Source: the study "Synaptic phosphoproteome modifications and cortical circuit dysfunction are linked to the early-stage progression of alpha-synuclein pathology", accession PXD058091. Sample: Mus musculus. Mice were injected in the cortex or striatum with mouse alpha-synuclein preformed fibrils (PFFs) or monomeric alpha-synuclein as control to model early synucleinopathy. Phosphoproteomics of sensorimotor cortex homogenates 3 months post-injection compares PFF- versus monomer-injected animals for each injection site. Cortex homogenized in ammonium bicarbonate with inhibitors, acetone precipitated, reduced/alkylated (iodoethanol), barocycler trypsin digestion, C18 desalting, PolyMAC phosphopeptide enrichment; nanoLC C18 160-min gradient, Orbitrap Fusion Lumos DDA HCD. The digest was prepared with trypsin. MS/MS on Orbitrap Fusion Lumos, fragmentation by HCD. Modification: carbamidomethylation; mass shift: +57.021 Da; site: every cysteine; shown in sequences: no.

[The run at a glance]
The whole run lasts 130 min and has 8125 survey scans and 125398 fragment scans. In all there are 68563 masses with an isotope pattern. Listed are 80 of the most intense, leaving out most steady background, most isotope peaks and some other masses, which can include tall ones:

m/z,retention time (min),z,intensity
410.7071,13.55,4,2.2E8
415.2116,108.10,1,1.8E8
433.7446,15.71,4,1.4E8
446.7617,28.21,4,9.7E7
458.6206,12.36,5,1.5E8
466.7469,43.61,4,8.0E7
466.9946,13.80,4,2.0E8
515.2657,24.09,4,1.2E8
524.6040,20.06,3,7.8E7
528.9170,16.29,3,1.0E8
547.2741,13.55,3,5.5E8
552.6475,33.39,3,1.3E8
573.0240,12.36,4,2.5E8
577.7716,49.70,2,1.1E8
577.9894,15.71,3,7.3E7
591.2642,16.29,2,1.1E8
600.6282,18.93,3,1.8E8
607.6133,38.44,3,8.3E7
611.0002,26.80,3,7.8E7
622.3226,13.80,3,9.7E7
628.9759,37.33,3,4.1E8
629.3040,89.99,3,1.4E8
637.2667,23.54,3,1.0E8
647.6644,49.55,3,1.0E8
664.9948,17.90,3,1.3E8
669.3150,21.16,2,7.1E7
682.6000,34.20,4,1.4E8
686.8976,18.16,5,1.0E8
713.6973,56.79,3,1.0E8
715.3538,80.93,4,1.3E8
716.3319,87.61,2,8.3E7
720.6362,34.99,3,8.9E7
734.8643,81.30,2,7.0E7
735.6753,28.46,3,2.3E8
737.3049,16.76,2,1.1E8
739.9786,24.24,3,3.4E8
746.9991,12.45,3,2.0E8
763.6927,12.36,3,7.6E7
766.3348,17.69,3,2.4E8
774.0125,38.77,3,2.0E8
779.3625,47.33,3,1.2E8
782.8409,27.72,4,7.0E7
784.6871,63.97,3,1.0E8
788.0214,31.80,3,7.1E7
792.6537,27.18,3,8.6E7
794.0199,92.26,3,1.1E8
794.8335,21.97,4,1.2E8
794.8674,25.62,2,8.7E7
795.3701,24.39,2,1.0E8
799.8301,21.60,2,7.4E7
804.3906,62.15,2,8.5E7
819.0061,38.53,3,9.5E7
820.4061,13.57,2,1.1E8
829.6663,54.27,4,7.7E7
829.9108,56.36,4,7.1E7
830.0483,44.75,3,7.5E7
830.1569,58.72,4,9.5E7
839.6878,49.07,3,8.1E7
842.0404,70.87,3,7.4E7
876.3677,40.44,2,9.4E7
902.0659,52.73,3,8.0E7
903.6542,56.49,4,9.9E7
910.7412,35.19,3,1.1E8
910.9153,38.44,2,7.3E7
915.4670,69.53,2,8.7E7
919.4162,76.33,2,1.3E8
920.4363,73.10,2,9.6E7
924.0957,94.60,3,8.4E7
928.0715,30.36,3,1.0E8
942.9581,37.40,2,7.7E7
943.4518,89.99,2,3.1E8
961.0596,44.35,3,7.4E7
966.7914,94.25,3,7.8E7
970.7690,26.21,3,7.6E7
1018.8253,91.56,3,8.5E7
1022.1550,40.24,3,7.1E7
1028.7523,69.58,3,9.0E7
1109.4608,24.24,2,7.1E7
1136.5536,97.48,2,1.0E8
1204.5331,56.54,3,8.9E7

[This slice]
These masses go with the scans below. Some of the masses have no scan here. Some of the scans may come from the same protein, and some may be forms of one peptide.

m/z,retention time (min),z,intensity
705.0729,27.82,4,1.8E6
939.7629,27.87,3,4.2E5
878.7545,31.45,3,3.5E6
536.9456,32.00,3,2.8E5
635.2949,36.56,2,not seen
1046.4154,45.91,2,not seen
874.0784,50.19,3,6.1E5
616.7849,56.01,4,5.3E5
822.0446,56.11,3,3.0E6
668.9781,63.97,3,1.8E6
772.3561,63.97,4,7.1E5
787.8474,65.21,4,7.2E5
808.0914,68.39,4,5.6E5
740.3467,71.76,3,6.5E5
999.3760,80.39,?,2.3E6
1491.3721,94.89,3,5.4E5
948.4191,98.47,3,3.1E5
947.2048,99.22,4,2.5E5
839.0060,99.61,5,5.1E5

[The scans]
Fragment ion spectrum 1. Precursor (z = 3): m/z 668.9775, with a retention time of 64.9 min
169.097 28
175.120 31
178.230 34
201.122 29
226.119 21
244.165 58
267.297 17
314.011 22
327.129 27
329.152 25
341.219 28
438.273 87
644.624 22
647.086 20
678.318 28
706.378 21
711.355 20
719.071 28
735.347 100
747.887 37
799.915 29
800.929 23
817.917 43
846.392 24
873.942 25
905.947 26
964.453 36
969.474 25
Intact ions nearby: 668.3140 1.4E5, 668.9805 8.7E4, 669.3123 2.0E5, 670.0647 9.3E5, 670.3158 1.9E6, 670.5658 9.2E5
Rank 1: no peptide assigned

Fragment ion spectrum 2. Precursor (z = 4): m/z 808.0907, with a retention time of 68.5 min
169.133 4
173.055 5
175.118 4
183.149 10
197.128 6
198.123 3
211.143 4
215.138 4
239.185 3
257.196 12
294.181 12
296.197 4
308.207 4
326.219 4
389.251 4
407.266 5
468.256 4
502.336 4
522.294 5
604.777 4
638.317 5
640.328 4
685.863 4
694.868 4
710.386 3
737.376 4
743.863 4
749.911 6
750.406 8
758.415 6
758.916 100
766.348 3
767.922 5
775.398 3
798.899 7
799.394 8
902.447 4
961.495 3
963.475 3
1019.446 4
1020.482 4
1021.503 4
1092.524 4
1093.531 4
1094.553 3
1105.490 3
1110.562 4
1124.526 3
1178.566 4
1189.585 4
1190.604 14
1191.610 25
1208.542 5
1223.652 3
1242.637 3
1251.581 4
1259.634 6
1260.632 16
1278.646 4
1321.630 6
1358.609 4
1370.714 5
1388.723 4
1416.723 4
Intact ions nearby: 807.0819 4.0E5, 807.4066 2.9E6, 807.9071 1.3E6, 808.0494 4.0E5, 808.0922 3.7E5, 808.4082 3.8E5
Rank 1: DGEPIENEEEDDEKHIFSDDS(+79.97)SELTIR as its M+1 isotope, probability 0.25; or DGEPIENEEEDDEKHIFSDDSS(+79.97)ELTIR as its M+1 isotope, probability 0.25; or DGEPIENEEEDDEKHIFS(+79.97)DDSSELTIR as its M+1 isotope, probability 0.10; or none of these, probability 0.40
Localization is not certain.
Ions assigned, taking the likeliest candidate:
  173.055 b2
  175.118 y1
  389.251 y3
  502.336 y4
  902.447 y8-H3PO4
  1019.446 y25^3+
  1251.581 y11-H3PO4

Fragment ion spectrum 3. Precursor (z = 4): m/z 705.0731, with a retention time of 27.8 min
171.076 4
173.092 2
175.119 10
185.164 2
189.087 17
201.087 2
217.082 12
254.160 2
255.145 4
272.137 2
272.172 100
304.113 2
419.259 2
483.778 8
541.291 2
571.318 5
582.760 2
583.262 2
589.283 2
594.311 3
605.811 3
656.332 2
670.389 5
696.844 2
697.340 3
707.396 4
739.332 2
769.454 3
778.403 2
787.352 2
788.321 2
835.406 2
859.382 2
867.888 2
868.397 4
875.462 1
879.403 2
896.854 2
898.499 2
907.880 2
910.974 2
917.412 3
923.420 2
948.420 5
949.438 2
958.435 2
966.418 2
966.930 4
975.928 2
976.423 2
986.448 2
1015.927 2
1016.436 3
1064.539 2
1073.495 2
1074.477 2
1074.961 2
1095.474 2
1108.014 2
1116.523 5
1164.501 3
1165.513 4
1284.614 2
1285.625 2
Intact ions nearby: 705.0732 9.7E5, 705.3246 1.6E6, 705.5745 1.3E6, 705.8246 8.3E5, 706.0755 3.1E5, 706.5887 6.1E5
Rank 1: SESGTNPREHS(+79.97)PSESEKEVVIADPR, probability 0.95
Ions assigned:
  175.119 y1
  189.087 a2
  217.082 b2
  254.160 y2-H2O
  255.145 y2-NH3
  272.172 y2
  304.113 b3
  571.318 y5
  582.760 b11-H3PO4^2+
  583.262 b11-H3PO4^2+ M+1
  670.389 y6
  769.454 y7
  778.403 y14^2+
  787.352 b21^3+
  898.499 y8
  975.928 b18-H3PO4^2+
  976.423 b18-H3PO4^2+ M+1
  986.448 y17-NH3^2+
  1095.474 b10
  1164.501 b11-H3PO4
  1165.513 b11-H3PO4 M+1

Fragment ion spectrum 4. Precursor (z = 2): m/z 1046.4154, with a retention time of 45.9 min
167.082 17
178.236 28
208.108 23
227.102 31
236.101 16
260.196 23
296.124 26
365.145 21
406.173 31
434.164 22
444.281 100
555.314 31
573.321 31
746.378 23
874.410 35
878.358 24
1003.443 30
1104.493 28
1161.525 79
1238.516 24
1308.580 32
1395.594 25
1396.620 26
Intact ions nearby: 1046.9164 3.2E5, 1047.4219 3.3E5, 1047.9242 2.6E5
Rank 1: ESSS(+79.97)PESFGTEEGDEPSLK, probability 0.60; or ESS(+79.97)SPESFGTEEGDEPSLK, probability 0.15; or ES(+79.97)SSPESFGTEEGDEPSLK, probability 0.10; or none of these, probability 0.15
Localization is not certain.
Ions assigned, taking the likeliest candidate:
  227.102 internal PE
  260.196 y2
  444.281 y4
  555.314 y5-H2O
  573.321 y5
  874.410 y8
  1003.443 y9
  1104.493 y10
  1161.525 y11
  1308.580 y12
  1395.594 y13

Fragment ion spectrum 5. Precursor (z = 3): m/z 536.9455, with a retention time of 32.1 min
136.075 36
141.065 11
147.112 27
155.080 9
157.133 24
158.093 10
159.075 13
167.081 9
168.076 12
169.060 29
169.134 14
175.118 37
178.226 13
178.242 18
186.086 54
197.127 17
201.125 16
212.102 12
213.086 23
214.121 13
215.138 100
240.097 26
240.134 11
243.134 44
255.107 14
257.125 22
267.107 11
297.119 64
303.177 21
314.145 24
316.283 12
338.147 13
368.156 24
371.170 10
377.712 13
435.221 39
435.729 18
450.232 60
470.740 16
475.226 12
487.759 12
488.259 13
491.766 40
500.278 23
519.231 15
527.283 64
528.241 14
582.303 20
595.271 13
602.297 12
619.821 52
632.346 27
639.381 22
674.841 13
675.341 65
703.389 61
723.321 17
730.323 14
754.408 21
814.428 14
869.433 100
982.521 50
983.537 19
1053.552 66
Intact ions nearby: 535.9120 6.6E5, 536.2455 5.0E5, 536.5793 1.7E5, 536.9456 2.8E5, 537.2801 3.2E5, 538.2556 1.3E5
Rank 1: DLTPEAICHRTAPK, probability 0.90
Ions assigned:
  147.112 y1
  201.125 a2
  435.221 y7^2+
  491.766 y8^2+
  519.231 b9^2+
  527.283 y9^2+
  869.433 y7
  982.521 y8
  1053.552 y9

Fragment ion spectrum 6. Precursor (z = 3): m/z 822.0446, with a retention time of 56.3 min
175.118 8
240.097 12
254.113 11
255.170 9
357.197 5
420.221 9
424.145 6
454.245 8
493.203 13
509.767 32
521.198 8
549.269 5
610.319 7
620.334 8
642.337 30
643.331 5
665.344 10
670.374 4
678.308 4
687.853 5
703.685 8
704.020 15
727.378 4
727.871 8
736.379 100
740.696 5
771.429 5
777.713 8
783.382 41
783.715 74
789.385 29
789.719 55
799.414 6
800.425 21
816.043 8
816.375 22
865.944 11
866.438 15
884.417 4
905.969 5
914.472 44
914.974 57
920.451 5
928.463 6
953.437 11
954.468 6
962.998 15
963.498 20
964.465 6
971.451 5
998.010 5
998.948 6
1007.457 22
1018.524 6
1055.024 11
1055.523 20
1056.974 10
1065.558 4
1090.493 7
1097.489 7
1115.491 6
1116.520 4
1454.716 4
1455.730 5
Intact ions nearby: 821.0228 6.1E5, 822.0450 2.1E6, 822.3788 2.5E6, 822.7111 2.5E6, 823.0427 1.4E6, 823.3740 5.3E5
Rank 1: EQDS(+79.97)PPMKPGALDAIREETGSR, probability 0.99
Ions assigned:
  175.118 y1
  240.097 b2-H2O
  357.197 internal PMK
  420.221 y4
  454.245 internal PPMK
  509.767 y9^2+
  549.269 y5
  678.308 y6
  687.853 y13^2+
  727.378 y14-H2O^2+
  727.871 y14-NH3^2+
  736.379 y14^2+
  789.385 parent-H3PO4^3+
  789.719 parent-H3PO4^3+ M+1
  800.425 y15^2+
  816.043 parent-H2O^3+
  816.375 parent-NH3^3+
  865.944 y16^2+
  866.438 y16^2+ M+1
  905.969 y17-NH3^2+
  914.472 y17^2+
  914.974 y17^2+ M+1
  962.998 y18^2+
  963.498 y18^2+ M+1
  1018.524 y9
  1055.024 y20-H3PO4^2+
  1055.523 y20-H3PO4^2+ M+1
  1116.520 y10-NH3
  1454.716 y14-NH3
  1455.730 y14-NH3 M+1

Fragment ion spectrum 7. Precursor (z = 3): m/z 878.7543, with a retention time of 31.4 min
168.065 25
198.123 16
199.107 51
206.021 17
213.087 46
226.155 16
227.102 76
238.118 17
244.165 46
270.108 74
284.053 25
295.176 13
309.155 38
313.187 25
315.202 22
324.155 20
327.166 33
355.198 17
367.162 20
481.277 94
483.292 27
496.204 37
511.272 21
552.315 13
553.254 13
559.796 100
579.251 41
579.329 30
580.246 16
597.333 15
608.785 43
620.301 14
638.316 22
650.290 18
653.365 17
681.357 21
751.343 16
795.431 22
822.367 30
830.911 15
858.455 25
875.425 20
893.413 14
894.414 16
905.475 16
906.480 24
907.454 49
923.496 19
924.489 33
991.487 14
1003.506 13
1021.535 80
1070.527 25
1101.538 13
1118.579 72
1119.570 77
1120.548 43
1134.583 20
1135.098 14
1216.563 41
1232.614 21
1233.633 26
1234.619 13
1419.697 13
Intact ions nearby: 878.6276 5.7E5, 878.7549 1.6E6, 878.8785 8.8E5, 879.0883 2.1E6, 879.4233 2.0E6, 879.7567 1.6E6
Rank 1: GPDPEPTQPGTVKNPPEAATAPAS(+79.97)PK, probability 0.99
Ions assigned:
  199.107 internal PT
  213.087 internal PD
  226.155 y2-H2O
  227.102 internal PE
  244.165 y2
  270.108 b3
  309.155 internal NPP
  313.187 y3-H3PO4
  324.155 internal PEP
  327.166 internal PTQ
  355.198 internal PGTV
  367.162 b4
  481.277 y5-H3PO4
  483.292 internal PGTVK
  496.204 b5
  511.272 y11-H3PO4^2+
  552.315 y6-H3PO4
  559.796 y12-H3PO4^2+
  579.251 y5
  597.333 internal PGTVKN
  608.785 y12^2+
  650.290 y6
  653.365 y7-H3PO4
  751.343 y7
  795.431 y9-H3PO4
  822.367 b8
  893.413 y9
  894.414 y9 M+1
  924.489 y10-H3PO4
  1021.535 y11-H3PO4
  1118.579 y12-H3PO4
  1216.563 y12
  1232.614 y13-H3PO4

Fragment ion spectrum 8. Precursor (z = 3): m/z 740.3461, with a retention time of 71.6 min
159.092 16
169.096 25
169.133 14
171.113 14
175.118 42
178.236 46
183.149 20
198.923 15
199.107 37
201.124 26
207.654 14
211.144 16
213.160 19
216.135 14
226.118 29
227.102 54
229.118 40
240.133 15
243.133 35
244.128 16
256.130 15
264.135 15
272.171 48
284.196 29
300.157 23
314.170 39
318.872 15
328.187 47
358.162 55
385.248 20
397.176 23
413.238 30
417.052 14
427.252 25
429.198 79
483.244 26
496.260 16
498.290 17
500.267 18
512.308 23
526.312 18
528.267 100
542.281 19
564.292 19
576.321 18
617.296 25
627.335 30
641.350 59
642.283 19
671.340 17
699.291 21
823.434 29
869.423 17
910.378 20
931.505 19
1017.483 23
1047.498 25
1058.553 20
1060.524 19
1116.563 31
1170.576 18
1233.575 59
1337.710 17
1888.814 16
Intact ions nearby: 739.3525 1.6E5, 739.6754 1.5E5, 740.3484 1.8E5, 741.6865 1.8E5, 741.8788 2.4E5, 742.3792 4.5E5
Rank 1: unknown

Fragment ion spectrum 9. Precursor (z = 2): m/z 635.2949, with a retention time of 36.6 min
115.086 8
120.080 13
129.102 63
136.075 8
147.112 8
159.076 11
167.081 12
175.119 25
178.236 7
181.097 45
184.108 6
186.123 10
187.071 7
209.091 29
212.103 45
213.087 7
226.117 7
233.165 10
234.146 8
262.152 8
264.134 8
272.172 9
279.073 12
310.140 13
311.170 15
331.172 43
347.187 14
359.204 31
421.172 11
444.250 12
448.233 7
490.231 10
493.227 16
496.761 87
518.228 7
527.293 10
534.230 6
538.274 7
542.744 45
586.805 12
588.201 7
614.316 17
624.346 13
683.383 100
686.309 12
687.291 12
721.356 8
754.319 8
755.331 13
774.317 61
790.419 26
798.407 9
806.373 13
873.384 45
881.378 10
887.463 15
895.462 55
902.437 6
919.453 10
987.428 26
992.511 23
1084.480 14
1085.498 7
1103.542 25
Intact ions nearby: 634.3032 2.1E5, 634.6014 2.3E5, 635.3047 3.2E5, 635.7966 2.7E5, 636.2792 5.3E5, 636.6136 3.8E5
Rank 1: no confident match

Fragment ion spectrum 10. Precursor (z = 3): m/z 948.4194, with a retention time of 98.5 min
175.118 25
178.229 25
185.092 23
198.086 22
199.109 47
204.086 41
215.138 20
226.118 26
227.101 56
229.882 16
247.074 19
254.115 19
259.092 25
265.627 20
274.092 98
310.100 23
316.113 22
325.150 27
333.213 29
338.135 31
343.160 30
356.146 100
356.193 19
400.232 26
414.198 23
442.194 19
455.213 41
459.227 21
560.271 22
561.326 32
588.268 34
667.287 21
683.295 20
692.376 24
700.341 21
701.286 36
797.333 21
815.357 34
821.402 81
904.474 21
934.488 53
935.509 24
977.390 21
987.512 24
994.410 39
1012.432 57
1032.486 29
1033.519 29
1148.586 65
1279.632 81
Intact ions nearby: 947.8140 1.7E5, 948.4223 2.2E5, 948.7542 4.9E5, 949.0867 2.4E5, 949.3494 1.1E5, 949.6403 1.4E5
Rank 1: EGEKQQDS(+79.97)QPEEVMDVLEMVESVK, probability 0.90
Ions assigned:
  316.113 b3
  333.213 y3
  338.135 internal PEE-H2O
  356.146 internal PEE
  455.213 internal PEEV
  459.227 y8-NH3^2+
  561.326 y5
  683.295 b6-NH3
  692.376 y6
  797.333 b7-H2O
  815.357 b7
  821.402 y7
  934.488 y8
  1012.432 b9-H3PO4
  1148.586 y10
  1279.632 y11

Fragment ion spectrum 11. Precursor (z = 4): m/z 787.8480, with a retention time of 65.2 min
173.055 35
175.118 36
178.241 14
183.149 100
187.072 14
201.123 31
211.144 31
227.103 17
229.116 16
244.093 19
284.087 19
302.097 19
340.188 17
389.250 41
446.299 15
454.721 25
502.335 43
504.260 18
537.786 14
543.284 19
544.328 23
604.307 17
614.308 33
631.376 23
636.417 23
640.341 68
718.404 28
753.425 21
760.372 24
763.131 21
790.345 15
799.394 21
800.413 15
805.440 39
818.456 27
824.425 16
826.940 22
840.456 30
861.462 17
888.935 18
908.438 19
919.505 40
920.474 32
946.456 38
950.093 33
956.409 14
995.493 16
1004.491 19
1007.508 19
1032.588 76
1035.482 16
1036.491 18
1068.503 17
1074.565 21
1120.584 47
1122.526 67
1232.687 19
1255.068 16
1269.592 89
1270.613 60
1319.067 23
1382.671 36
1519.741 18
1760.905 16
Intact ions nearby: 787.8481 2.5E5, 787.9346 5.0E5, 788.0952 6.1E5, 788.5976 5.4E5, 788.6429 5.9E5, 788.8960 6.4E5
Rank 1: DGEPIENEEEDDEKHIFSDDSSELTIR, probability 0.99
Ions assigned:
  173.055 b2
  175.118 y1
  284.087 b3-H2O
  302.097 b3
  340.188 internal EPI
  389.250 y3
  502.335 y4
  631.376 y5
  718.404 y6
  760.372 y13^2+
  805.440 y7
  824.425 y14^2+
  888.935 y15^2+
  920.474 y8
  946.456 y16^2+
  1035.482 y9
  1036.491 y9 M+1
  1068.503 y18^2+
  1122.526 y10
  1269.592 y11
  1319.067 y22^2+
  1382.671 y12
  1519.741 y13
Another precursor seems to contribute: VDQSILTGESVSVIK (2+, m/z 787.94): y4 446.299, y8 818.456, y9 919.505, y10 1032.588

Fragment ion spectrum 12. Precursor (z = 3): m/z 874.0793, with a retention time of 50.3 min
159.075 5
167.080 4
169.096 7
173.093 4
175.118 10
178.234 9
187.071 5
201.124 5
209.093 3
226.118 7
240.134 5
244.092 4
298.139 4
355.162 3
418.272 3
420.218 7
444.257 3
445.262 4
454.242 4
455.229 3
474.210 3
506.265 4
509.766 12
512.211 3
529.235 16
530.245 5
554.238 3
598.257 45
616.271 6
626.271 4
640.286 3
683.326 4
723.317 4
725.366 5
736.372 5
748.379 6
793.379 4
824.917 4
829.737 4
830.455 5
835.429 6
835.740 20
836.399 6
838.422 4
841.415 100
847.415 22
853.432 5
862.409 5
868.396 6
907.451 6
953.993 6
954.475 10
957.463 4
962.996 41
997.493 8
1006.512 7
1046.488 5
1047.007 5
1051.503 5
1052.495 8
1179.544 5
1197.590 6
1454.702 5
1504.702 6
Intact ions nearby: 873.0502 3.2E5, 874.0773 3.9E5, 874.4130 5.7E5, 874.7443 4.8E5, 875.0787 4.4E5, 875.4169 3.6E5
Compared with scan 6, this peptide measures about 156.10 Da heavier. The peaks in common include scan 6's y1, y4, y9^2+, y14^2+ and y18^2+.
Rank 1: REQDS(+79.97)PPMKPGALDAIREETGSR, probability 0.90
Ions assigned:
  159.075 internal TG
  175.118 y1
  187.071 internal DA
  226.118 internal PGA
  244.092 internal QD
  420.218 y4
  454.242 internal PPMK
  509.766 y9^2+
  512.211 b4-NH3
  529.235 b4
  598.257 b5-H3PO4
  736.372 y14^2+
  841.415 parent-H3PO4^3+
  868.396 parent-NH3^3+
  953.993 y18-H2O^2+
  954.475 y18-NH3^2+
  962.996 y18^2+
  997.493 y19-H3PO4^2+
  1046.488 y19^2+
  1051.503 b9-H3PO4
  1454.702 y14-NH3
  1504.702 b14-H3PO4

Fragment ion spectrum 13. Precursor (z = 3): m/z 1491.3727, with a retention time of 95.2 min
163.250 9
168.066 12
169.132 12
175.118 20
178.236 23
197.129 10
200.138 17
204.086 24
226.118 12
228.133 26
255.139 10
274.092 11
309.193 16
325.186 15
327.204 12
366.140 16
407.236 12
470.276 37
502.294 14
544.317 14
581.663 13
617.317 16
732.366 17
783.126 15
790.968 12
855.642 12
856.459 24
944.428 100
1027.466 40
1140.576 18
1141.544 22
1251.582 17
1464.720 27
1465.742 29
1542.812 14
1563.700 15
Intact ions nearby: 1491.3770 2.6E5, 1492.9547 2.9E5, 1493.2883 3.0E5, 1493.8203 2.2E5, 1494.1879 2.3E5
Rank 1: QVVPPFKPNISGEFGLDNFDSQFTNEPVQLT(+79.97)PDDDDIVR as its M+2 isotope, probability 0.90
Ions assigned:
  169.132 internal VP-CO
  175.118 y1
  197.129 internal VP
  200.138 a2
  228.133 b2
  309.193 b3-H2O
  325.186 internal PNI
  327.204 b3
  407.236 b4-NH3
  470.276 internal PPFK
  502.294 y4
  617.317 y5
  732.366 y6
  944.428 y8
  1027.466 y17^2+
  1140.576 y10-H3PO4
  1464.720 y13-H3PO4

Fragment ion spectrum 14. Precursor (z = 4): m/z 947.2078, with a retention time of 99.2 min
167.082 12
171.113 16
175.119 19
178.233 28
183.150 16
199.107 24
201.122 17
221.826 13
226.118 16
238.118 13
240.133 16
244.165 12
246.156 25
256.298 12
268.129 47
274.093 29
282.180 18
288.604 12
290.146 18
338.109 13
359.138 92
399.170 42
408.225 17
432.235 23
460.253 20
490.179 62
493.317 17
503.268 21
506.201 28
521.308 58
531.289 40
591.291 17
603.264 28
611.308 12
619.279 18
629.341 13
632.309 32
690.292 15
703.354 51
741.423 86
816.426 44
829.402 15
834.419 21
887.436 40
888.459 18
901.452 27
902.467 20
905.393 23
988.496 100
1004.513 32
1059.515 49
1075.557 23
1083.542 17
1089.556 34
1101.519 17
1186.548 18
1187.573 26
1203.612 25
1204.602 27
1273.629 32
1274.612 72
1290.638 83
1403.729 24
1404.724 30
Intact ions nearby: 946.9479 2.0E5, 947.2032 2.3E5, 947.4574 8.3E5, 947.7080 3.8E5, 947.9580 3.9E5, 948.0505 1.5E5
Rank 1: AVS(+79.97)PAIPSAPLYEEITYSGISDGLSQASCPLAGLDR, probability 0.90
Ions assigned:
  171.113 b2
  175.119 y1
  240.133 b3-H3PO4
  282.180 internal PAI
  290.146 y2
  338.109 b3
  408.225 b5-H3PO4
  460.253 y4
  506.201 b5
  521.308 b6-H3PO4
  531.289 y5
  591.291 a6
  619.279 b6
  741.423 y7
  901.452 y8
  988.496 y9
  1059.515 y10
  1187.573 y11
  1274.612 y12

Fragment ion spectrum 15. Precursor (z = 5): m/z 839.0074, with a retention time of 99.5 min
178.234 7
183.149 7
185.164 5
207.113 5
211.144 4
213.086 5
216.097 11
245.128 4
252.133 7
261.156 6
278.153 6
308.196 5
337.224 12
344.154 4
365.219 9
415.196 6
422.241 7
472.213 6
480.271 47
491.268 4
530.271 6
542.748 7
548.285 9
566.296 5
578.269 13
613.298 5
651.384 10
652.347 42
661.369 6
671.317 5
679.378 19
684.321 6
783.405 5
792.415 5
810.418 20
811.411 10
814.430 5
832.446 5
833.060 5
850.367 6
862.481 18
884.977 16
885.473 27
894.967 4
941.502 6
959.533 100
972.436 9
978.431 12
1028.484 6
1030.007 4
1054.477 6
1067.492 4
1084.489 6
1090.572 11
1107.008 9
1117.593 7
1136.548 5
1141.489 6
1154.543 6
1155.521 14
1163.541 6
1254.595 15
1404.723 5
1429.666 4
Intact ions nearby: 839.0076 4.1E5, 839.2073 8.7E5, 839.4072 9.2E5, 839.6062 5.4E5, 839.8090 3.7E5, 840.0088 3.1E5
Rank 1: SQQQKPEEEAVSSSQS(+79.97)PTATEIPGPLGSGLMPPLPFFNK, probability 0.55; or SQQQKPEEEAVSSS(+79.97)QSPTATEIPGPLGSGLMPPLPFFNK, probability 0.10; or SQQQKPEEEAVSS(+79.97)SQSPTATEIPGPLGSGLMPPLPFFNK, probability 0.10; or none of these, probability 0.25
Localization is not certain.
Ions assigned, taking the likeliest candidate:
  183.149 internal IP-CO
  211.144 internal IP
  216.097 b2
  245.128 internal PF
  252.133 internal PGP
  261.156 y2
  278.153 y4^2+
  308.196 internal PPL
  344.154 b3
  365.219 internal IPGP
  422.241 internal PGPLG
  472.213 b4
  480.271 y8^2+
  542.748 b9^2+
  578.269 b10^2+
  652.347 y5
  671.317 b12^2+
  862.481 y7
  884.977 y17^2+
  885.473 y17^2+ M+1
  959.533 y8
  1084.489 b9
  1090.572 y9
  1155.521 b10
  1254.595 b11
  1404.723 y13

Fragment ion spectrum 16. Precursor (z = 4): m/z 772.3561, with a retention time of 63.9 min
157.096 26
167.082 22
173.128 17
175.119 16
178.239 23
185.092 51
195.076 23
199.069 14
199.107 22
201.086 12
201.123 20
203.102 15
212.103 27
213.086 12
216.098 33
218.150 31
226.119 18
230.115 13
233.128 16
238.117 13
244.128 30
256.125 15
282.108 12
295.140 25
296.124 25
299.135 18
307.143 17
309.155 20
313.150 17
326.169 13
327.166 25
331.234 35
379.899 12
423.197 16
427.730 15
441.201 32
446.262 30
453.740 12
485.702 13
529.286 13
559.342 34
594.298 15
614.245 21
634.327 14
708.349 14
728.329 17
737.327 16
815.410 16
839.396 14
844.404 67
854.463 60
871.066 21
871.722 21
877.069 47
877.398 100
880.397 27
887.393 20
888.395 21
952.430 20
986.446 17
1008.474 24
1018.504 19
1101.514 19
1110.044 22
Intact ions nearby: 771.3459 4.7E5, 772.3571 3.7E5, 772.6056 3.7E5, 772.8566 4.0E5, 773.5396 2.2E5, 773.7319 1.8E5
Rank 1: AATTNPSQGEDLKMDEGNFKT(+79.97)PDIDLAK, probability 0.90
Ions assigned:
  201.123 y2-NH3
  218.150 y2
  226.119 b3-H2O
  244.128 b3
  295.140 internal TNP-H2O
  299.135 internal NPS
  313.150 internal TNP
  326.169 internal PDI
  327.166 b4-H2O
  331.234 y3
  427.730 y8-H3PO4^2+
  441.201 b5-H2O
  446.262 y4
  559.342 y5
  614.245 internal PSQGED
  854.463 y8-H3PO4
  887.393 y15^2+
  952.430 y8

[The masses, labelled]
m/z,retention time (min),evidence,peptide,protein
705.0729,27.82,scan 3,SESGTNPREHS(+79.97)PSESEKEVVIADPR,Nfx1
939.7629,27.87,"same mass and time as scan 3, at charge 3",SESGTNPREHS(+79.97)PSESEKEVVIADPR,Nfx1
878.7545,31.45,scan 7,GPDPEPTQPGTVKNPPEAATAPAS(+79.97)PK,Ncam1
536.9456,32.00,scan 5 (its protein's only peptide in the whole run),DLTPEAICHRTAPK,Muc3a (rests on one peptide)
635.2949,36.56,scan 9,not assigned,-
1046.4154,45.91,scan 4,ESSS(+79.97)PESFGTEEGDEPSLK (site uncertain),Mgrn1
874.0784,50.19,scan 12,REQDS(+79.97)PPMKPGALDAIREETGSR,Rtn1
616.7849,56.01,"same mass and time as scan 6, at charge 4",EQDS(+79.97)PPMKPGALDAIREETGSR,Rtn1
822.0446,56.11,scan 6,EQDS(+79.97)PPMKPGALDAIREETGSR,Rtn1
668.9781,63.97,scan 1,not assigned,-
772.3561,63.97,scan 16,AATTNPSQGEDLKMDEGNFKT(+79.97)PDIDLAK,Ncam1
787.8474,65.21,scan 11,DGEPIENEEEDDEKHIFSDDSSELTIR,Ncam1
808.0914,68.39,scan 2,DGEPIENEEEDDEKHIFSDDS(+79.97)SELTIR as its M+1 isotope (only a guess),"Ncam1, if the peptide is right"
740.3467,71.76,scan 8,not assigned,-
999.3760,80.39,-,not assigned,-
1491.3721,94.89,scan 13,QVVPPFKPNISGEFGLDNFDSQFTNEPVQLT(+79.97)PDDDDIVR as its M+2 isotope,Prkci
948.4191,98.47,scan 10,EGEKQQDS(+79.97)QPEEVMDVLEMVESVK,Pnn
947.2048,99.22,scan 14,AVS(+79.97)PAIPSAPLYEEITYSGISDGLSQASCPLAGLDR,Mgrn1
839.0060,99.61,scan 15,SQQQKPEEEAVSSSQS(+79.97)PTATEIPGPLGSGLMPPLPFFNK (uncertain),"Rtn1, if the peptide is right"

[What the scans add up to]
- Scans 4 and 14: 2 peptides of E3 ubiquitin-protein ligase MGRN1 (Mgrn1, Q9D074). These scans cover residues 378-413 and 467-485 of its 532 residues.
- Scans 6 and 12: 2 peptides of Reticulon-1 (Rtn1, Q8K0T0). These scans cover residues 483-505 of its 780 residues. Scan 15 may belong here too.
- Scans 7, 11 and 16: 3 peptides of Neural cell adhesion molecule 1 (Ncam1, P13595). These scans cover residues 250-276, 982-1007 and 1010-1037 of its 1115 residues. Scan 2 may belong here too.